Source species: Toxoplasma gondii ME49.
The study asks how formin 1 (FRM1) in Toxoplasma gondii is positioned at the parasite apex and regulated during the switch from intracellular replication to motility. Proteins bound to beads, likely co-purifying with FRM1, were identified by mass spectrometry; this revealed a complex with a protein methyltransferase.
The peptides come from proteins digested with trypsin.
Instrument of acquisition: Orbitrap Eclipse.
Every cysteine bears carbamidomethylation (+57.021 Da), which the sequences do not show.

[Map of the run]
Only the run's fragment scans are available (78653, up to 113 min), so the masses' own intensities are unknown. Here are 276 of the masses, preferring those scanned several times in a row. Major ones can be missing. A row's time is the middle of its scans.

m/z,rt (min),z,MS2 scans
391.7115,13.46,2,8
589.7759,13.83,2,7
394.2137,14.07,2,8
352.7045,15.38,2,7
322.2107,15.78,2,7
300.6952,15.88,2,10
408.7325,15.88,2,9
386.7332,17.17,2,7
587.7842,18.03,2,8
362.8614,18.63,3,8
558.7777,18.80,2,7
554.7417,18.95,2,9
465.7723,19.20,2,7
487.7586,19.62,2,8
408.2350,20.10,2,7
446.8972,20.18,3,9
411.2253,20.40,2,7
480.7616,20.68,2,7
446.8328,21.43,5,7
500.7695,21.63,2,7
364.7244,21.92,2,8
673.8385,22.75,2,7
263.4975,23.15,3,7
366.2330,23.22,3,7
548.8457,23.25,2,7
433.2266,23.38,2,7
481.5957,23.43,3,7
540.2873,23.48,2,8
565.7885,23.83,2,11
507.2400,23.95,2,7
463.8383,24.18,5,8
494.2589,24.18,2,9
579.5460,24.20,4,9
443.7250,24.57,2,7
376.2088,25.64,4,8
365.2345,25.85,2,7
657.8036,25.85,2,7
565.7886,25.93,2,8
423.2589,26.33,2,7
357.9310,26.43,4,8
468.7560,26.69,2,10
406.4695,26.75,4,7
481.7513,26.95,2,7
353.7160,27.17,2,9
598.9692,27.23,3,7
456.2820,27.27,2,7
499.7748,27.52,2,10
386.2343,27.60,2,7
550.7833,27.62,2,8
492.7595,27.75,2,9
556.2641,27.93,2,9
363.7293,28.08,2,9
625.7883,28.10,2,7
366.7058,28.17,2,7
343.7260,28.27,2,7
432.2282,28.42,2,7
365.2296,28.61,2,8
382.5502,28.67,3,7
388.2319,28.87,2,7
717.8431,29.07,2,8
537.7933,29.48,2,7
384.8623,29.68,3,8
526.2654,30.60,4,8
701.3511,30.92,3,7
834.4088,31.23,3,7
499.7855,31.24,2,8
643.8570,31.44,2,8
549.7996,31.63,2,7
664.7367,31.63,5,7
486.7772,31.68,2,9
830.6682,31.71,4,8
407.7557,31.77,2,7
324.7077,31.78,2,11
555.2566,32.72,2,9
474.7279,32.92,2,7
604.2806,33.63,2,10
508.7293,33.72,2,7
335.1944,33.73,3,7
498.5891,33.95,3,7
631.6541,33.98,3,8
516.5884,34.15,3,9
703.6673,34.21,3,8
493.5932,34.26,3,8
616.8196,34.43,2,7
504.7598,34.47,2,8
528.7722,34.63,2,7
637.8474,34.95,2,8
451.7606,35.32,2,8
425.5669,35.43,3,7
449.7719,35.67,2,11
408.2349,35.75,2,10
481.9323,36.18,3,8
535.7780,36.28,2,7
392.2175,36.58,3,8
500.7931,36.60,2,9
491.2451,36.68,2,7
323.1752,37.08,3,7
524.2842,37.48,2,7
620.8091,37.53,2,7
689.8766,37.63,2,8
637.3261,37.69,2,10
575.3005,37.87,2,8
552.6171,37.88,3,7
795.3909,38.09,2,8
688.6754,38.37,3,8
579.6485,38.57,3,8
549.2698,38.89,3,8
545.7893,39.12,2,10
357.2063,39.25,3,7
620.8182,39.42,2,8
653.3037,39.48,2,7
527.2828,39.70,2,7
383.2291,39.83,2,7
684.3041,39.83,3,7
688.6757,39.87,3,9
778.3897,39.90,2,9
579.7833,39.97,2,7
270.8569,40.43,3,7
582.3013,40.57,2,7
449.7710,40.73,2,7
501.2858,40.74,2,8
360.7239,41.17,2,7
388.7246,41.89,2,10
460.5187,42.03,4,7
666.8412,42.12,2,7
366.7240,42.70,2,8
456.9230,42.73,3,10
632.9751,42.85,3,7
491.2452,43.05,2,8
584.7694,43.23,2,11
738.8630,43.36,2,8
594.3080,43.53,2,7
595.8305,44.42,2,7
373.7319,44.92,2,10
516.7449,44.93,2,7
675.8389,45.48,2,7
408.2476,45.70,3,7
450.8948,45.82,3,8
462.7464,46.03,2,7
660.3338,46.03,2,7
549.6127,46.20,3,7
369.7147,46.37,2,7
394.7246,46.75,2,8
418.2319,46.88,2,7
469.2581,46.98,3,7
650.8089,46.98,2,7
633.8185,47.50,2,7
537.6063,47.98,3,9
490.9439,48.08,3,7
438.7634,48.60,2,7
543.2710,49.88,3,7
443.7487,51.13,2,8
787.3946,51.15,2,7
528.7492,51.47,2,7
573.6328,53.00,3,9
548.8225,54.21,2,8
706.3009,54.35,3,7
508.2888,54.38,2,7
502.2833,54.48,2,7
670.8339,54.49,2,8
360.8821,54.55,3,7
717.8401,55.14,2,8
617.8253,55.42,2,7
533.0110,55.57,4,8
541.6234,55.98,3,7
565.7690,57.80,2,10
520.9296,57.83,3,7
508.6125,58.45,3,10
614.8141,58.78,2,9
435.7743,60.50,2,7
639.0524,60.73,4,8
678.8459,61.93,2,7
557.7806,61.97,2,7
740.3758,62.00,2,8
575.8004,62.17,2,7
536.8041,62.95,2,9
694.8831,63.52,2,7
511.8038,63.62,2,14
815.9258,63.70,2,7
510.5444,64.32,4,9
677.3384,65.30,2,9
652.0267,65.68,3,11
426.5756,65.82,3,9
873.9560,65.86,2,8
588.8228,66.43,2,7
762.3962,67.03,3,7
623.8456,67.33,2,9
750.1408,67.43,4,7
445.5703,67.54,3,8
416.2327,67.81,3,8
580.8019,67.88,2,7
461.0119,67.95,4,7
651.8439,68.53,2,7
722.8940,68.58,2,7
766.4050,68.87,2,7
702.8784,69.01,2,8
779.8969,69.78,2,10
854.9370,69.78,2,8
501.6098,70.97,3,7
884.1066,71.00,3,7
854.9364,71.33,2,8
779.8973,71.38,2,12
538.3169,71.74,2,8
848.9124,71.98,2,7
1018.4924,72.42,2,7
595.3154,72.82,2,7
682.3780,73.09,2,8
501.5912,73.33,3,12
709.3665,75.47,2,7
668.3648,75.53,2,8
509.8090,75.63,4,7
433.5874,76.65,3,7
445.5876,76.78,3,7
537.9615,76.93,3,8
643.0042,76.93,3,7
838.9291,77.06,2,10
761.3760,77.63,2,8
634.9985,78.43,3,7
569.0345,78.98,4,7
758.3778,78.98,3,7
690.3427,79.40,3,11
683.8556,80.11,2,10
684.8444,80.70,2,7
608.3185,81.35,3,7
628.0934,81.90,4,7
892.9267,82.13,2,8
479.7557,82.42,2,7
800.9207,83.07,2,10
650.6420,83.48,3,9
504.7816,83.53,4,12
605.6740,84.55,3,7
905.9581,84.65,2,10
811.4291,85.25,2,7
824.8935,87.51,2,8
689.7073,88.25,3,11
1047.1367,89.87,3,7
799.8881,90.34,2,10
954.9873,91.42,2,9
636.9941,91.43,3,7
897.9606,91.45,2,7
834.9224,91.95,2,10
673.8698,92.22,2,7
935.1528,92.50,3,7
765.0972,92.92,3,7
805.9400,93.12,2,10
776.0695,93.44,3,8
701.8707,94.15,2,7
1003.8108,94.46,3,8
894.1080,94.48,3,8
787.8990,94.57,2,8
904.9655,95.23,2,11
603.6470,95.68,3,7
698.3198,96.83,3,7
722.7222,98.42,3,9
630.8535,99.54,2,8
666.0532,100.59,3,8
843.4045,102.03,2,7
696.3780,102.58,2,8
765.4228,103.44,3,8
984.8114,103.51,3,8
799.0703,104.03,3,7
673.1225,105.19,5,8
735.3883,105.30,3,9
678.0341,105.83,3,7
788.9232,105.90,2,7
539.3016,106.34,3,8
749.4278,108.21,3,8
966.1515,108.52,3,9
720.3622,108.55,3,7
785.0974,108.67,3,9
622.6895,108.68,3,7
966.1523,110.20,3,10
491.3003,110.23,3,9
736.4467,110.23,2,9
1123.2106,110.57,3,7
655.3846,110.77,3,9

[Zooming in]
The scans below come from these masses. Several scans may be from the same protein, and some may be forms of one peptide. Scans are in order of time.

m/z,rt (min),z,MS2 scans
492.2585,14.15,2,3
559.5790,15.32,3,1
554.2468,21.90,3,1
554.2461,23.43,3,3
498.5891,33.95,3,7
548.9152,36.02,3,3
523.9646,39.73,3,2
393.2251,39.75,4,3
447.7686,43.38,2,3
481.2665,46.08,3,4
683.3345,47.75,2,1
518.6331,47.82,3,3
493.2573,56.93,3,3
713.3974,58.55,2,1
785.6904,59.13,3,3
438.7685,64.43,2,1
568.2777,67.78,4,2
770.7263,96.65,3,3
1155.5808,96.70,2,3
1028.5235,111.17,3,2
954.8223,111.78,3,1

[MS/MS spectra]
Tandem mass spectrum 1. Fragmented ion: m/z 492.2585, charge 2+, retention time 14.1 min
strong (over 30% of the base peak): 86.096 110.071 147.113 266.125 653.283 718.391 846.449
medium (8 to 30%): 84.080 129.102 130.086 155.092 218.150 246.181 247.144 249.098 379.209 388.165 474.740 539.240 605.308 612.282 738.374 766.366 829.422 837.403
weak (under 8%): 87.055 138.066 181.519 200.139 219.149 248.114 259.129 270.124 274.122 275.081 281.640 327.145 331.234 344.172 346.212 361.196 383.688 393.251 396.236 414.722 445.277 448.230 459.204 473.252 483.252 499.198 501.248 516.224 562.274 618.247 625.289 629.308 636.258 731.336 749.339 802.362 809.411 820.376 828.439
Call: HQLCNLAK (confidence 0.99)
From: Eukaryotic initiation factor-3 subunit 10, putative (TGME49_201680, S8GP08)
Annotation:
110.071,immonium H
653.283,b5
718.391,y6
846.449,y7
147.113,y1
266.125,b2
86.096,immonium L/I
766.366,b6
129.102,y1-H2O
218.150,y2
130.086,y1-NH3
249.098,b2-NH3
829.422,y7-NH3
84.080,immonium K-NH3
837.403,b7
605.308,y5
539.240,b4
738.374,a6
379.209,b3
388.165,int. LCN
361.196,b3-H2O
327.145,b5^2
445.277,y4
200.139,y2-H2O
87.055,immonium N
275.081,int. CN
270.124,b4^2
248.114,b2-H2O
383.688,b6^2
809.411,a7
749.339,b6-NH3
501.248,int. LCNL
331.234,y3
820.376,b7-NH3
636.258,b5-NH3
274.122,int. LC
483.252,prec-H2O^2
625.289,a5
459.204,int. CNLA
516.224,int. QLCN

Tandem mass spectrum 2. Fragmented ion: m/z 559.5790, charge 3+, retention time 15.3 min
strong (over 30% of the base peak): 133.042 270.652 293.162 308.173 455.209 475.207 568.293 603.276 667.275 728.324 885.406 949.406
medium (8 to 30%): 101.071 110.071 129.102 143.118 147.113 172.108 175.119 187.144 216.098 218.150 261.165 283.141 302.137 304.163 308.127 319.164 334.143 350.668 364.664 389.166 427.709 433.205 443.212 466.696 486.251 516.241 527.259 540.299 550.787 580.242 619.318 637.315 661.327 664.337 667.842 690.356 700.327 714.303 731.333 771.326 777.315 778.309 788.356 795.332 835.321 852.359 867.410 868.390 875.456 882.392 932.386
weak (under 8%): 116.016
Call: AVHM(+15.99)ICPGQSM(+15.99)EER (confidence 0.99)
From: Eukaryotic initiation factor-3 subunit 10, putative (TGME49_201680, S8GP08)
Annotation:
667.275,y5
949.406,y8
728.324,b6
568.293,b5
603.276,y5-CH4SO
455.209,b4
885.406,y8-CH4SO
133.042,immonium C(cam)
475.207,y8^2
308.173,b3
852.359,y7
466.696,y8-NH3^2
731.333,y6-CH4SO
795.332,y6
788.356,y7-CH4SO
283.141,int. PGQ
304.163,y2
175.119,y1
700.327,a6
433.205,y3
516.241,y4-CH4SO
932.386,y8-NH3
143.118,a2
778.309,y6-NH3
882.392,b8
540.299,a5
110.071,immonium H
835.321,y7-NH3
580.242,y4
389.166,y6-H2O^2
777.315,y6-H2O
334.143,y5^2
364.664,b6^2
101.071,immonium Q
216.098,int. QS

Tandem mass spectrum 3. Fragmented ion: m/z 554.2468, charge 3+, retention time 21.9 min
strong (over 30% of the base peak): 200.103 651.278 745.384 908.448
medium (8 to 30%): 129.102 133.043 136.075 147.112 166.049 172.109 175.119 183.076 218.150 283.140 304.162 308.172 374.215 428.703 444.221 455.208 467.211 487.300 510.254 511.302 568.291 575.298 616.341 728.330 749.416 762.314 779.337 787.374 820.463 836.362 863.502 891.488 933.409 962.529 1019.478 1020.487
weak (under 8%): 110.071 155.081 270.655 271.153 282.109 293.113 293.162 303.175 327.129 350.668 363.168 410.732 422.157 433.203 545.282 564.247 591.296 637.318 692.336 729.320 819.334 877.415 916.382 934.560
Against scan 2, this peptide measures about 16.00 Da lighter. The peaks in common include scan 2's b3, b4, b5, b6, y1, y2 and y3. Moved by the same mass: that scan's y4 to 564.247, y5 to 651.278, y6 to 779.337, y7 to 836.362, y8 to 933.409.
Call: AVHM(+15.99)ICPGQSMEER (confidence 0.99)
From: Eukaryotic initiation factor-3 subunit 10, putative (TGME49_201680, S8GP08)
Annotation:
651.278,y5
175.119,y1
933.409,y8
568.291,b5
728.330,b6
455.208,b4
779.337,y6
304.162,y2
836.362,y7
467.211,y8^2
762.314,y6-NH3
308.172,b3
133.043,immonium C(cam)
283.140,int. PGQ
564.247,y4
110.071,immonium H
916.382,y8-NH3
433.203,y3
819.334,y7-NH3

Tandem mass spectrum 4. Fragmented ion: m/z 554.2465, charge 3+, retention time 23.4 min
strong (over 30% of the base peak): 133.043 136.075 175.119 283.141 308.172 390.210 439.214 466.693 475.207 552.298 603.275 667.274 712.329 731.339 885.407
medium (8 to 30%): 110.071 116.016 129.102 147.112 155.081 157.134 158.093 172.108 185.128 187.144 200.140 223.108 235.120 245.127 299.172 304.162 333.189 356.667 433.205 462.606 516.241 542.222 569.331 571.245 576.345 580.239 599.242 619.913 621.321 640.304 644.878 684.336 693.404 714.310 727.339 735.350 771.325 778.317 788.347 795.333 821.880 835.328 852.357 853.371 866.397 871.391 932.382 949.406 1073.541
Same precursor as scan 3, but 2 min later. A modification may sit on another residue here, which would move the fragments between the two sites. The peaks in common include scan 3's b3, y1, y2 and y3.
Call: AVHMICPGQSM(+15.99)EER (confidence 0.99)
From: Eukaryotic initiation factor-3 subunit 10, putative (TGME49_201680, S8GP08)
Annotation:
667.274,y5
712.329,b6
603.275,y5-CH4SO
552.298,b5
308.172,b3
439.214,b4
475.207,y8^2
731.339,y6-CH4SO
466.693,y8-NH3^2
885.407,y8-CH4SO
133.043,immonium C(cam)
175.119,y1
283.141,int. PGQ
304.162,y2
795.333,y6
110.071,immonium H
949.406,y8
433.205,y3
516.241,y4-CH4SO
852.357,y7
580.239,y4
932.382,y8-NH3
684.336,a6
155.081,int. PG
542.222,int. HMIC
866.397,b8
158.093,y1-NH3
835.328,y7-NH3
356.667,b6^2

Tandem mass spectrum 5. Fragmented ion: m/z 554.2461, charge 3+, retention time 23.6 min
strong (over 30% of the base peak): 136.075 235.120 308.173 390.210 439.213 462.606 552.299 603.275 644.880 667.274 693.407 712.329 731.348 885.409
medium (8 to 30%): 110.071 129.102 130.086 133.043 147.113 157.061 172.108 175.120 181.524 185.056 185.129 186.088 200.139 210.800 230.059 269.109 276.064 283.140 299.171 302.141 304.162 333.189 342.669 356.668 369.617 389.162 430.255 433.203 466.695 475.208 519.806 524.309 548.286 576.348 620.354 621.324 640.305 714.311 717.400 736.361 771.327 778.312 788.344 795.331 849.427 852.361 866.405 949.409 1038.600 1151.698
The same precursor as scan 4 and at about the same time. Recurring here: that scan's y1, y2, y3, y5, y6, y7, y8 and y8^2.
Call: AVHMICPGQSM(+15.99)EER (confidence 0.99)
From: Eukaryotic initiation factor-3 subunit 10, putative (TGME49_201680, S8GP08)
Annotation:
712.329,b6
667.274,y5
439.213,b4
603.275,y5-CH4SO
552.299,b5
308.173,b3
885.409,y8-CH4SO
466.695,y8-NH3^2
133.043,immonium C(cam)
475.208,y8^2
852.361,y7
795.331,y6
433.203,y3
866.405,b8
283.140,int. PGQ
304.162,y2
949.409,y8
175.120,y1
110.071,immonium H
778.312,y6-NH3
356.668,b6^2
389.162,y6-H2O^2

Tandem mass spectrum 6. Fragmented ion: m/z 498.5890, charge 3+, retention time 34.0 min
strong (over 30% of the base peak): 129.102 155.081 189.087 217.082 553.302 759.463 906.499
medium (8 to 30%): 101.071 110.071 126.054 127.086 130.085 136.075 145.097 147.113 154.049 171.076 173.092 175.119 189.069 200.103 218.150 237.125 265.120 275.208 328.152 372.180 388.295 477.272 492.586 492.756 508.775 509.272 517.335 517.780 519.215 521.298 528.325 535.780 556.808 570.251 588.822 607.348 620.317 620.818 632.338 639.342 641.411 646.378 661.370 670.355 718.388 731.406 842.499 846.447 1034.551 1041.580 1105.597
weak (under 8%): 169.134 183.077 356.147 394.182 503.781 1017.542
Call: SETAAQM(+15.99)LEEIKK (confidence 0.99)
From: Eukaryotic initiation factor-3 subunit 10, putative (TGME49_201680, S8GP08)
Annotation:
189.087,a2
217.082,b2
129.102,y1-H2O
155.081,int. TA-H2O
553.302,y9^2
906.499,y7
759.463,y6
173.092,int. TA
639.342,y11^2
588.822,y10^2
646.378,y5
147.113,y1
509.272,y8-NH3^2
275.208,y2
145.097,int. TA-CO
842.499,y7-CH4SO
1105.597,y9
517.335,y4
508.775,y8-H2O^2
521.298,y9-CH4SO^2
1034.551,y8
130.085,y1-NH3
607.348,y11-CH4SO^2
517.780,y8^2
200.103,int. AQ
388.295,y3
101.071,immonium Q
519.215,int. M(+15.99)LEE
492.586,prec-H2O^3
570.251,b6-H2O
1017.542,y8-NH3

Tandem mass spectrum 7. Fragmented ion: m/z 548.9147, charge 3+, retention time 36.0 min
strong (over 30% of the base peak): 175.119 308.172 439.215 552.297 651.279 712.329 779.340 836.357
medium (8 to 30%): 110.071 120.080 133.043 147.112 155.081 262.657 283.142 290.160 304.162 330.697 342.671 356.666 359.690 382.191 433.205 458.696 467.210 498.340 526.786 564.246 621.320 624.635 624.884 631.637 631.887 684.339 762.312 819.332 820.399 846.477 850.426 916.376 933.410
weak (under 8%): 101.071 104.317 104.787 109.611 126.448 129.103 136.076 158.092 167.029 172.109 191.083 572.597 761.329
Relative to scan 5, the neutral mass is about 15.99 Da lighter. The peaks in common include that scan's b3, b4, b5, b6, b6^2, y1, y2 and y3. Moved by the same mass, divided by the ion's charge: scan 5's y5 to 651.279, y6 to 779.340, y7 to 836.357, y8 to 933.410, y8^2 to 467.210.
Call: AVHMICPGQSMEER (confidence 0.99)
From: Eukaryotic initiation factor-3 subunit 10, putative (TGME49_201680, S8GP08)
Annotation:
651.279,y5
439.215,b4
712.329,b6
836.357,y7
308.172,b3
779.340,y6
175.119,y1
552.297,b5
933.410,y8
304.162,y2
819.332,y7-NH3
433.205,y3
564.246,y4
110.071,immonium H
762.312,y6-NH3
283.142,int. PGQ
467.210,y8^2
133.043,immonium C(cam)
356.666,b6^2
458.696,y8-NH3^2
916.376,y8-NH3
155.081,int. PG
382.191,int. HMI
290.160,b3-H2O
761.329,y6-H2O
158.092,y1-NH3
101.071,immonium Q

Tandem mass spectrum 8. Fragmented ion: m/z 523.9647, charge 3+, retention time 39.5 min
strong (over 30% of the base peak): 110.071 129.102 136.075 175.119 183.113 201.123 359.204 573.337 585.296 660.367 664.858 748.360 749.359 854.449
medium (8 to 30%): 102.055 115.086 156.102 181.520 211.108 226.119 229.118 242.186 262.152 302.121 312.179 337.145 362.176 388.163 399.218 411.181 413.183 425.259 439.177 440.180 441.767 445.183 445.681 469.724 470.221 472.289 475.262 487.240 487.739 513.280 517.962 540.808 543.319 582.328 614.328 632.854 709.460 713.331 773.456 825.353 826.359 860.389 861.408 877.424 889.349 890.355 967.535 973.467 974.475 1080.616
Call: KLTM(+15.99)LLGHSTLPSR (confidence 0.99)
From: Eukaryotic initiation factor-3 subunit 10, putative (TGME49_201680, S8GP08)
Annotation:
660.367,y6
854.449,y8
175.119,y1
359.204,y3
573.337,y5
110.071,immonium H
664.858,y12^2
632.854,y12-CH4SO^2
517.962,prec-H2O^3
967.535,y9
472.289,y4
362.176,int. LTM(+15.99)
773.456,b7
582.328,y11-CH4SO^2
540.808,y10^2
399.218,y7^2
1080.616,y10
614.328,y11^2
242.186,b2
475.262,y9-H2O^2
709.460,b7-CH4SO
262.152,y2

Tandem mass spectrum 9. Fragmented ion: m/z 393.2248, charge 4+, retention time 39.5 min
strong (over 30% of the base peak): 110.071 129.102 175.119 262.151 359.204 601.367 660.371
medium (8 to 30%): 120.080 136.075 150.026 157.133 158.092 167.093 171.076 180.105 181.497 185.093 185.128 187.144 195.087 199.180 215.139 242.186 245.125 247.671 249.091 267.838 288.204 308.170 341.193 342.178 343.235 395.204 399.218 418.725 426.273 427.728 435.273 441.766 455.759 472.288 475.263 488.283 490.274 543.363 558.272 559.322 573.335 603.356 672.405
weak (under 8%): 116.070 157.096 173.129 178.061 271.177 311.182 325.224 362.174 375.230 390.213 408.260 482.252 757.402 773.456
Same neutral mass as scan 8, in a different charge state and at about the same time. Shared peaks include that scan's b7, y1, y2, y3, y4, y5, y6 and y7^2.
Call: KLTM(+15.99)LLGHSTLPSR (confidence 0.99)
From: Eukaryotic initiation factor-3 subunit 10, putative (TGME49_201680, S8GP08)
Annotation:
359.204,y3
175.119,y1
110.071,immonium H
660.371,y6
262.151,y2
472.288,y4
490.274,b4
573.335,y5
426.273,b4-CH4SO
342.178,y3-NH3
195.087,int. GH
180.105,y3^2
215.139,int. LT
242.186,b2
167.093,int. GH-CO
187.144,int. LT-CO
603.356,b5
245.125,y2-NH3
341.193,y3-H2O
158.092,y1-NH3
475.263,y9-H2O^2
249.091,int. TM(+15.99)
308.170,int. LGH
185.093,int. PS
427.728,y8^2
343.235,b3
455.759,b8^2
395.204,int. LGHS
418.725,y8-H2O^2
399.218,y7^2
390.213,y7-H2O^2
362.174,int. LTM(+15.99)
325.224,b3-H2O
157.096,int. PS-CO
773.456,b7

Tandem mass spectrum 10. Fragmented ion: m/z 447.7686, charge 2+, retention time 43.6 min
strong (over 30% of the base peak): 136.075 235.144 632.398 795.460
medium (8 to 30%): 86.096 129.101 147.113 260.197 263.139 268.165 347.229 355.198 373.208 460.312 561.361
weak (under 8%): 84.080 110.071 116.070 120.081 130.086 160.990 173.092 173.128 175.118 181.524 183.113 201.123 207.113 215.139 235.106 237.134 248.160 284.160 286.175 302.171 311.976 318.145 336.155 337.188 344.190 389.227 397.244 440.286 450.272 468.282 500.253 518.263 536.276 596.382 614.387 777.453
Call: VYATLSIK (confidence 0.99)
From: Eukaryotic initiation factor-3 subunit 10, putative (TGME49_201680, S8GP08)
Annotation:
136.075,immonium Y
632.398,y6
235.144,a2
795.460,y7
347.229,y3
86.096,immonium L/I
561.361,y5
147.113,y1
263.139,b2
129.101,y1-H2O
460.312,y4
373.208,int. ATLS
260.197,y2
268.165,int. ATL-H2O
614.387,y6-H2O
84.080,immonium K-NH3
777.453,y7-H2O
207.113,int. YA-CO
130.086,y1-NH3
284.160,int. TLS-H2O
336.155,int. YAT
215.139,int. TL
173.128,int. LS-CO
173.092,int. AT
201.123,int. LS
318.145,int. YAT-H2O
235.106,int. YA
302.171,int. TLS
286.175,int. ATL
389.227,y7-H2O^2
183.113,int. LS-H2O

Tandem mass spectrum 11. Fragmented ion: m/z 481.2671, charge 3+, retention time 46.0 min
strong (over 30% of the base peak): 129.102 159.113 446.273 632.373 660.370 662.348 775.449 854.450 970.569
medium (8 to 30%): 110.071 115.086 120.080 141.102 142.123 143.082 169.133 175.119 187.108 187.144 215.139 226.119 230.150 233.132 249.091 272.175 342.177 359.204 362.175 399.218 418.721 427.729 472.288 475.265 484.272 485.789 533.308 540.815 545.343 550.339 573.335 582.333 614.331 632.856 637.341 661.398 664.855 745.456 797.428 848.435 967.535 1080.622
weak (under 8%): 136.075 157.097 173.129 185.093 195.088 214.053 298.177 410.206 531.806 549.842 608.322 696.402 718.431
Compared with scan 9, the neutral mass is about 128.09 Da lighter. Shared peaks include that scan's y1, y3, y4, y5, y6, y7^2 and y8^2. Shifted by that mass: scan 9's b3 to 215.139 (b2 here), b4 to 362.175 (b3 here), b5 to 475.265 (b4 here).
Call: LTM(+15.99)LLGHSTLPSR (confidence 0.99)
From: Eukaryotic initiation factor-3 subunit 10, putative (TGME49_201680, S8GP08)
Annotation:
660.370,y6
854.450,y8
614.331,y11^2
967.535,y9
573.335,y5
359.204,y3
664.855,y12^2
484.272,y9^2
175.119,y1
582.333,y11-CH4SO^2
632.856,y12-CH4SO^2
187.144,a2
540.815,y10^2
797.428,y7
399.218,y7^2
427.729,y8^2
249.091,int. TM(+15.99)
475.265,b4
110.071,immonium H
362.175,b3
472.288,y4
418.721,y8-H2O^2
1080.622,y10
215.139,b2
342.177,y3-NH3
195.088,int. GH
531.806,y10-H2O^2
718.431,b7-CH4SO
157.097,int. PS-CO
185.093,int. PS
298.177,b3-CH4SO
Probable second peptide in the scan: AAVTKPGALSVSALR, charge 3, m/z 480.96; its peaks: b2 143.082, y4 446.273, y5 545.343, y6 632.373, b8 696.402, y7 745.456, y10 970.569

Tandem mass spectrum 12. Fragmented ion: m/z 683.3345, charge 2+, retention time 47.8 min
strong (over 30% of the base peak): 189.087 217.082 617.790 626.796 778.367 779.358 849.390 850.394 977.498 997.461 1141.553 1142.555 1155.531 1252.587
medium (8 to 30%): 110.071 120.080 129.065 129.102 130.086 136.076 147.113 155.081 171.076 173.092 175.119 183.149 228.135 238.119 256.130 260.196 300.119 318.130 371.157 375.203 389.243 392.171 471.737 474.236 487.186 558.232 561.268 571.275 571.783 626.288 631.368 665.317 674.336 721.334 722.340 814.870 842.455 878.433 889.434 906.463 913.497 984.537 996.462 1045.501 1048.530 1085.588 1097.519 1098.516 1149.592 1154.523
Relative to scan 6, the neutral mass is about 128.09 Da lighter. The peaks in common include that scan's b2 and y1. Moved by the same mass: scan 6's y3 to 260.196 (y2 here), y4 to 389.243 (y3 here), y6 to 631.368 (y5 here), y8 to 906.463 (y7 here), y9 to 977.498 (y8 here).
Call: SETAAQM(+15.99)LEEIK (confidence 0.99)
From: Eukaryotic initiation factor-3 subunit 10, putative (TGME49_201680, S8GP08)
Annotation:
217.082,b2
189.087,a2
977.498,y8
913.497,y8-CH4SO
129.102,y1-H2O
147.113,y1
1048.530,y9
300.119,b3-H2O
906.463,y7
984.537,y9-CH4SO
1085.588,y10-CH4SO
1149.592,y10
318.130,b3
130.086,y1-NH3
371.157,b4-H2O
260.196,y2
674.336,prec-H2O^2
889.434,y7-NH3
389.243,y3
631.368,y5
Probable second peptide in the scan: IPGTFAGTEVCGR, charge 2, m/z 682.84; its peaks: y1 175.119, y3 392.171, y6 721.334, y8 849.390, y9 996.462, y11 1154.523

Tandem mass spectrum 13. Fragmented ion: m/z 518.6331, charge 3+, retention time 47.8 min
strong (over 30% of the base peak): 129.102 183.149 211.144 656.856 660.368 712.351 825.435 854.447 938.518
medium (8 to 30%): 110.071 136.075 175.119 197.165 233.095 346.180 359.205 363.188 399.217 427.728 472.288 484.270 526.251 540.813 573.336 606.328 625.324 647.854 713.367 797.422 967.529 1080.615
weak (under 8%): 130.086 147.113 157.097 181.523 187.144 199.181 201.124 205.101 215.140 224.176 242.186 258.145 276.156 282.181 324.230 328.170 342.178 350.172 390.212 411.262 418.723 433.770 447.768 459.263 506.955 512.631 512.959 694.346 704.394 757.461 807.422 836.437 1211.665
Relative to scan 9, the neutral mass is about 15.99 Da lighter. The peaks in common include that scan's b2, y1, y3, y4, y5, y6, y7^2 and y8^2. Moved by the same mass, divided by the ion's charge: scan 9's b7 to 757.461, b8^2 to 447.768.
Call: KLTMLLGHSTLPSR (confidence 0.99)
From: Eukaryotic initiation factor-3 subunit 10, putative (TGME49_201680, S8GP08)
Annotation:
660.368,y6
854.447,y8
656.856,y12^2
573.336,y5
967.529,y9
110.071,immonium H
359.205,y3
484.270,y9^2
346.180,int. LTM
797.422,y7
540.813,y10^2
399.217,y7^2
175.119,y1
1080.615,y10
647.854,y12-H2O^2
472.288,y4
427.728,y8^2
606.328,y11^2
390.212,y7-H2O^2
328.170,int. LTM-H2O
342.178,y3-NH3
512.631,prec-H2O^3
704.394,y13-H2O^2
836.437,y8-H2O
757.461,b7
242.186,b2
512.959,prec-NH3^3
224.176,b2-H2O
1211.665,y11
459.263,int. LTML
447.768,b8^2
418.723,y8-H2O^2

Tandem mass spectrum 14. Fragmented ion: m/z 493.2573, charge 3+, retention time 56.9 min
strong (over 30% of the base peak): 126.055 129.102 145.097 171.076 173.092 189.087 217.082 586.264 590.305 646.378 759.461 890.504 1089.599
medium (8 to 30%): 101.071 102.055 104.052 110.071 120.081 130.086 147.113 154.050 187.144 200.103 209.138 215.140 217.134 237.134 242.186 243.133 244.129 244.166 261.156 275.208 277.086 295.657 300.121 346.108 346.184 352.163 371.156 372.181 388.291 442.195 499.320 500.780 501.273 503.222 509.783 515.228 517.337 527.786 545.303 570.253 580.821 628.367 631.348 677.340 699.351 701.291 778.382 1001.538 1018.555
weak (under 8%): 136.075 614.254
Relative to scan 6, this peptide measures about 16.00 Da lighter. Shared peaks include scan 6's b2, y1, y2, y3, y4, y5 and y6. Moved by the same mass, divided by the ion's charge: scan 6's y7 to 890.504, y8 to 1018.555, y8^2 to 509.783, y9 to 1089.599, y9^2 to 545.303.
Call: SETAAQMLEEIKK (confidence 0.99)
From: Eukaryotic initiation factor-3 subunit 10, putative (TGME49_201680, S8GP08)
Annotation:
189.087,a2
890.504,y7
759.461,y6
217.082,b2
646.378,y5
173.092,int. TA
1089.599,y9
129.102,y1-H2O
145.097,int. TA-CO
275.208,y2
501.273,y8-NH3^2
545.303,y9^2
631.348,y11^2
200.103,int. AQ
1001.538,y8-NH3
1018.555,y8
517.337,y4
628.367,y5-H2O
147.113,y1
388.291,y3
580.821,y10^2
570.253,b6-H2O
500.780,y8-H2O^2
442.195,b5-H2O
104.052,immonium M
101.071,immonium Q
244.129,int. TAA
215.140,int. LE-CO
130.086,y1-NH3
701.291,b7-H2O
300.121,b3-H2O
242.186,int. IK
102.055,immonium E
509.783,y8^2
371.156,b4-H2O
499.320,y4-H2O
243.133,int. LE

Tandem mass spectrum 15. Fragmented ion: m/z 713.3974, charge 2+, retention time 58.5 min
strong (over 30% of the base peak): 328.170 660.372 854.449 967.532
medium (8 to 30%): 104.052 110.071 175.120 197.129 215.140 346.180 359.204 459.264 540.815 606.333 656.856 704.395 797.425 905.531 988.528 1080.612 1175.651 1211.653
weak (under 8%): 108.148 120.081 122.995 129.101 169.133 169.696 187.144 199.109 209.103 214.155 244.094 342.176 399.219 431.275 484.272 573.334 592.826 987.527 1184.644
Compared with scan 11, the neutral mass is about 16.00 Da lighter. The peaks in common include that scan's y6, y7, y7^2, y8, y9, y9^2, y10 and y10^2. Shifted by that mass, divided by the ion's charge: scan 11's b3 to 346.180, b4 to 459.264, y11^2 to 606.333, y12^2 to 656.856.
Call: LTMLLGHSTLPSR (confidence 0.99)
From: Eukaryotic initiation factor-3 subunit 10, putative (TGME49_201680, S8GP08)
Annotation:
854.449,y8
967.532,y9
660.372,y6
328.170,b3-H2O
797.425,y7
1080.612,y10
1211.653,y11
606.333,y11^2
346.180,b3
656.856,y12^2
359.204,y3
704.395,prec-H2O^2
215.140,b2
110.071,immonium H
104.052,immonium M
540.815,y10^2
175.120,y1
197.129,b2-H2O
459.264,b4
484.272,y9^2
187.144,a2
573.334,y5
342.176,y3-NH3
399.219,y7^2

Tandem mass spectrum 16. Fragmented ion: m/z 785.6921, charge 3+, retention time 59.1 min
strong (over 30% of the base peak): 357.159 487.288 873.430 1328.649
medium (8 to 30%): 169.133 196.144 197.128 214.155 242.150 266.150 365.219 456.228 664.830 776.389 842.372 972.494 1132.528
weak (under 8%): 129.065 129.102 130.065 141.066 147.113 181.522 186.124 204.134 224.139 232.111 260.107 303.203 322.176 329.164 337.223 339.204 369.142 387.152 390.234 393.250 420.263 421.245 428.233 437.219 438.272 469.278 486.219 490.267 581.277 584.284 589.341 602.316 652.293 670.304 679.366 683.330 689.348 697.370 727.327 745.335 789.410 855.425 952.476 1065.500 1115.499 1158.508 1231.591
Call: KPGDDAVTMGEGMNYGSLEQQK (confidence 0.60)
From: Eukaryotic initiation factor-3 subunit 10, putative (TGME49_201680, S8GP08), if the peptide is right
Annotation:
266.150,b3-NH3
789.410,y7
129.102,y1-H2O
1158.508,b12
952.476,y8
147.113,y1
683.330,b7
Probable second peptide in the scan: QLPVCVPSSDPSVGK, charge 2, m/z 785.40; its peaks: y2 204.134, b2 242.150, y3 303.203, b3 339.204, y4 390.234, b4 438.272, y5 487.288, y6 602.316, y7 689.348, b6 697.370, y9 873.430, y10 972.494, y11 1132.528, y12 1231.591, y13 1328.649

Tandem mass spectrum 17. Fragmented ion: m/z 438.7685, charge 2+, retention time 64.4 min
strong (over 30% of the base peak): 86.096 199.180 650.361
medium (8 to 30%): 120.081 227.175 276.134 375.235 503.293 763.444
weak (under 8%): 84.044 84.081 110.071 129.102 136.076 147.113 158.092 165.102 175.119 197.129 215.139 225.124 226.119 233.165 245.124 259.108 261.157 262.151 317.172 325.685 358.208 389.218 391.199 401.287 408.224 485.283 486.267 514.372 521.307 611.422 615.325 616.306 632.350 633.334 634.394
Call: LIFQLSR (confidence 0.99)
From: Eukaryotic initiation factor-3 subunit 10, putative (TGME49_201680, S8GP08)
Annotation:
650.361,y5
86.096,immonium L/I
199.180,a2
120.081,immonium F
503.293,y4
375.235,y3
763.444,y6
227.175,b2
276.134,int. FQ
175.119,y1
486.267,y4-NH3
262.151,y2
358.208,y3-NH3
633.334,y5-NH3
389.218,int. IFQ
245.124,y2-NH3
632.350,y5-H2O
485.283,y4-H2O
158.092,y1-NH3
317.172,y5-NH3^2
325.685,y5^2
84.044,immonium Q-NH3

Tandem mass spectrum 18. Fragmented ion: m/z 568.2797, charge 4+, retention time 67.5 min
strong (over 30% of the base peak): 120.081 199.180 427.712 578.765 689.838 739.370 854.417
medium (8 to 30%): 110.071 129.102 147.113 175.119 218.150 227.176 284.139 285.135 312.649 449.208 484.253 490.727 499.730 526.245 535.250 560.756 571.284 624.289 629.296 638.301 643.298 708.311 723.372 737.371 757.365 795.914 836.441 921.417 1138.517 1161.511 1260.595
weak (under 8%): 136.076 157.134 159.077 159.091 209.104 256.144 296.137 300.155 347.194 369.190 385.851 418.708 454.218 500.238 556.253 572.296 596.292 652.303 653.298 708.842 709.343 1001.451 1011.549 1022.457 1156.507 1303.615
Call: HFTTHICTASFLPWSHAEK (confidence 0.90)
From: Eukaryotic initiation factor-3 subunit 10, putative (TGME49_201680, S8GP08)
Annotation:
854.417,y7
120.081,immonium F
578.765,b10^2
427.712,y7^2
571.284,y5
757.365,y6
535.250,b9^2
110.071,immonium H
449.208,b7^2
490.727,b8-H2O^2
499.730,b8^2
643.298,b11-H2O^2
526.245,b9-H2O^2
737.371,b6
129.102,y1-H2O
147.113,y1
1138.517,b10-H2O
312.649,b5^2
708.311,int. PWSHAE
484.253,y4
285.135,b2
624.289,b5
284.139,int. PW
369.190,b6^2
418.708,y7-H2O^2
652.303,b11^2
296.137,int. SHA
209.104,int. HA
709.343,b12^2 M+1
159.091,immonium W
347.194,y3
256.144,int. PW-CO
596.292,a5
708.842,b12^2
159.077,int. AS

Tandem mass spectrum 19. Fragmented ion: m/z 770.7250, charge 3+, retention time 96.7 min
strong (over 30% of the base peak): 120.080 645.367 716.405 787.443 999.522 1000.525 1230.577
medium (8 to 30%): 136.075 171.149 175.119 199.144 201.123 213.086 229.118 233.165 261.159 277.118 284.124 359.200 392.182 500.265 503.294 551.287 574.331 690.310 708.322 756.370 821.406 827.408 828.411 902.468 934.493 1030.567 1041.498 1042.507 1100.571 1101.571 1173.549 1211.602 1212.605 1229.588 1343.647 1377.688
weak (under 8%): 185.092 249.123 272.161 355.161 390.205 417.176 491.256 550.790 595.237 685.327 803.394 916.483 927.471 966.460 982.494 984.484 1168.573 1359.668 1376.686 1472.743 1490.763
Call: LDYASSAILFETPDAAAANTLR (confidence 0.99)
From: Eukaryotic initiation factor-3 subunit 10, putative (TGME49_201680, S8GP08)
Annotation:
1000.525,y10 M+1
999.522,y10
787.443,y8
645.367,y6
716.405,y7
120.080,immonium F
574.331,y5
136.075,immonium Y
213.086,int. PD
902.468,y9
500.265,y10^2
821.406,b8
1101.571,y11 M+1
1100.571,y11
284.124,int. PDA
277.118,int. FE
708.322,b7
503.294,y4
229.118,b2
690.310,b7-H2O
392.182,b3
175.119,y1
233.165,int. LF-CO
201.123,a2
1212.605,y12-H2O M+1
1211.602,y12-H2O
934.493,b9
261.159,int. LF
185.092,int. PD-CO
803.394,b8-H2O
982.494,y10-NH3
355.161,int. PDAA
249.123,int. FE-CO
550.790,y11^2
1376.686,y13
1472.743,y14-NH3
916.483,b9-H2O
491.256,y10-H2O^2
390.205,int. LFE
272.161,int. SAI

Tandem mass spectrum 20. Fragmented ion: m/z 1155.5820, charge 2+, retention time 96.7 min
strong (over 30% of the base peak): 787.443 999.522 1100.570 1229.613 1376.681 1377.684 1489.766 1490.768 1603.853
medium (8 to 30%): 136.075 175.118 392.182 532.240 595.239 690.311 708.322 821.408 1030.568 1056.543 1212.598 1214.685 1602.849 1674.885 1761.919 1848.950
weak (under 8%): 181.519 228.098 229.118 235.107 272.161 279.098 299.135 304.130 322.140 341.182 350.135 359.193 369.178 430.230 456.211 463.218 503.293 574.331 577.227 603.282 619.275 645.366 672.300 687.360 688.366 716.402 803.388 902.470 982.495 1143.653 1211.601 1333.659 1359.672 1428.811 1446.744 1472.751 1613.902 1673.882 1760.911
The same neutral mass as scan 19, at another charge and at about the same time. Recurring here: that scan's y5, y6, y7, y8, y9, y10, y11 and y13.
Call: LDYASSAILFETPDAAAANTLR (confidence 0.99)
From: Eukaryotic initiation factor-3 subunit 10, putative (TGME49_201680, S8GP08)
Annotation:
1490.768,y14 M+1
1377.684,y13 M+1
999.522,y10
787.443,y8
1376.681,y13
1489.766,y14
1229.613,y12
1100.570,y11
136.075,immonium Y
690.311,b7-H2O
1602.849,y15
708.322,b7
175.118,y1
392.182,b3
821.408,b8
1212.598,y12-H2O M+1
532.240,b5-H2O
645.366,y6
350.135,int. DYA
716.402,y7
1211.601,y12-H2O
463.218,b4
803.388,b8-H2O
235.107,int. YA
574.331,y5
322.140,int. YAS
1472.751,y14-NH3
503.293,y4
229.118,b2
279.098,int. DY
359.193,int. SSAI
982.495,y10-NH3
619.275,b6-H2O
1673.882,y16
304.130,int. YAS-H2O
902.470,y9
272.161,int. SAI
1760.911,y17

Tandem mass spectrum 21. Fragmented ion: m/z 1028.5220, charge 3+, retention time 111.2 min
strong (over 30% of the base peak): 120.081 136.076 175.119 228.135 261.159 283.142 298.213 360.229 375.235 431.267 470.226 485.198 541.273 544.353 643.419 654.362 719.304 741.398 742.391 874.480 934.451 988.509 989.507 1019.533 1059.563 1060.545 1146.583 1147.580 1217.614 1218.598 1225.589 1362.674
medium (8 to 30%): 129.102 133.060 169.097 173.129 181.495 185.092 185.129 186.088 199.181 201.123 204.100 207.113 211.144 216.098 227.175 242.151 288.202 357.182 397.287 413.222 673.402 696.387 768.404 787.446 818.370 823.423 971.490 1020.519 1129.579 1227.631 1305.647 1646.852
Call: LFVALVQEQQASSSSFGSASANSNANLSIR (confidence 0.99)
From: Eukaryotic initiation factor-3 subunit 10, putative (TGME49_201680, S8GP08)
Annotation:
1147.580,y11 M+1
1146.583,y11
120.081,immonium F
175.119,y1
544.353,b5
261.159,b2
1362.674,y27^2
375.235,y3
874.480,y8
431.267,b4
1217.614,y12
1059.563,y10
988.509,y9
643.419,b6
360.229,b3
288.202,y2
673.402,y6
971.490,y9-NH3
1129.579,y11-NH3
787.446,y7
216.098,int. GSA

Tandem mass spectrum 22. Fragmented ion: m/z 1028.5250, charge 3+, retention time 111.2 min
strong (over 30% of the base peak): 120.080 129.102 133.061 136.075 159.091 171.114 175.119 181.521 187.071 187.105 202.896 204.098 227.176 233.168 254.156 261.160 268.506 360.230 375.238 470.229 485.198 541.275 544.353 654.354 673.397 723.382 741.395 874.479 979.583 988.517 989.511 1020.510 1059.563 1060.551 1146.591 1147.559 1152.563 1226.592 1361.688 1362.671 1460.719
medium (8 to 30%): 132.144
Same precursor as scan 21 and at about the same time. Recurring here: scan 21's y1, y3, y6, y8, y9, y10, y11 and y27^2.
Call: LFVALVQEQQASSSSFGSASANSNANLSIR (confidence 0.90)
From: Eukaryotic initiation factor-3 subunit 10, putative (TGME49_201680, S8GP08)
Annotation:
375.238,y3
120.080,immonium F
988.517,y9
1146.591,y11
874.479,y8
1362.671,y27^2
1361.688,y14
673.397,y6
1059.563,y10
175.119,y1
360.230,b3
261.160,b2
233.168,a2
544.353,b5

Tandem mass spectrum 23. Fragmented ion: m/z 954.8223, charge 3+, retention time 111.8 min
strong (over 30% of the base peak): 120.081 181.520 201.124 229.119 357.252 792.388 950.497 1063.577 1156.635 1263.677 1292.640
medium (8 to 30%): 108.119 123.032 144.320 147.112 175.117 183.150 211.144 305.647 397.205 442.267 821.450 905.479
Call: DLVSLADENCQQLLSLIESEFTPLK (confidence 0.90)
From: Eukaryotic initiation factor-3 subunit 10, putative (TGME49_201680, S8GP08)
Annotation:
1063.577,y9
229.119,b2
1263.677,y11
357.252,y3
120.081,immonium F
950.497,y8
201.124,a2
821.450,y7
183.150,int. PL-CO
147.112,y1
442.267,int. QLLS
397.205,b4-H2O
211.144,int. PL

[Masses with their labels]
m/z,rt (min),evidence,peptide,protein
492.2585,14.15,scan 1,HQLCNLAK,"Eukaryotic initiation factor-3 subunit 10, putative (S8GP08)"
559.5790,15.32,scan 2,AVHM(+15.99)ICPGQSM(+15.99)EER,"Eukaryotic initiation factor-3 subunit 10, putative (S8GP08)"
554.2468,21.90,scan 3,AVHM(+15.99)ICPGQSMEER,"Eukaryotic initiation factor-3 subunit 10, putative (S8GP08)"
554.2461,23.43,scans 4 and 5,AVHMICPGQSM(+15.99)EER,"Eukaryotic initiation factor-3 subunit 10, putative (S8GP08)"
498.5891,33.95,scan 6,SETAAQM(+15.99)LEEIKK,"Eukaryotic initiation factor-3 subunit 10, putative (S8GP08)"
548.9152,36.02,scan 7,AVHMICPGQSMEER,"Eukaryotic initiation factor-3 subunit 10, putative (S8GP08)"
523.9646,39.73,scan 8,KLTM(+15.99)LLGHSTLPSR,"Eukaryotic initiation factor-3 subunit 10, putative (S8GP08)"
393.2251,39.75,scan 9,KLTM(+15.99)LLGHSTLPSR,"Eukaryotic initiation factor-3 subunit 10, putative (S8GP08)"
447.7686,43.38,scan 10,VYATLSIK,"Eukaryotic initiation factor-3 subunit 10, putative (S8GP08)"
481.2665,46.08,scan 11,LTM(+15.99)LLGHSTLPSR,"Eukaryotic initiation factor-3 subunit 10, putative (S8GP08)"
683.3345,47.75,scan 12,SETAAQM(+15.99)LEEIK,"Eukaryotic initiation factor-3 subunit 10, putative (S8GP08)"
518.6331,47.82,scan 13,KLTMLLGHSTLPSR,"Eukaryotic initiation factor-3 subunit 10, putative (S8GP08)"
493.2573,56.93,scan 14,SETAAQMLEEIKK,"Eukaryotic initiation factor-3 subunit 10, putative (S8GP08)"
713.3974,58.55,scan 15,LTMLLGHSTLPSR,"Eukaryotic initiation factor-3 subunit 10, putative (S8GP08)"
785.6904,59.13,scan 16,KPGDDAVTMGEGMNYGSLEQQK (uncertain),"Eukaryotic initiation factor-3 subunit 10, putative (S8GP08), if the peptide is right"
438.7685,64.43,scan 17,LIFQLSR,"Eukaryotic initiation factor-3 subunit 10, putative (S8GP08)"
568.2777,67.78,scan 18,HFTTHICTASFLPWSHAEK,"Eukaryotic initiation factor-3 subunit 10, putative (S8GP08)"
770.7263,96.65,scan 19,LDYASSAILFETPDAAAANTLR,"Eukaryotic initiation factor-3 subunit 10, putative (S8GP08)"
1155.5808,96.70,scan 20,LDYASSAILFETPDAAAANTLR,"Eukaryotic initiation factor-3 subunit 10, putative (S8GP08)"
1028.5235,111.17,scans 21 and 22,LFVALVQEQQASSSSFGSASANSNANLSIR,"Eukaryotic initiation factor-3 subunit 10, putative (S8GP08)"
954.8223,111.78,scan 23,DLVSLADENCQQLLSLIESEFTPLK,"Eukaryotic initiation factor-3 subunit 10, putative (S8GP08)"

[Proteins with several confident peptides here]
- Scans 1, 2, 3, 4, 5, 6, 7, 8, 9, 10, 11, 12, 13, 14, 15, 17, 18, 19, 20, 21, 22 and 23: 12 peptides of Eukaryotic initiation factor-3 subunit 10, putative (TGME49_201680, S8GP08). These scans cover residues 384-397, 408-432, 465-558, 563-576 and 662-674 of its 1033 residues. Scan 16 may belong here too.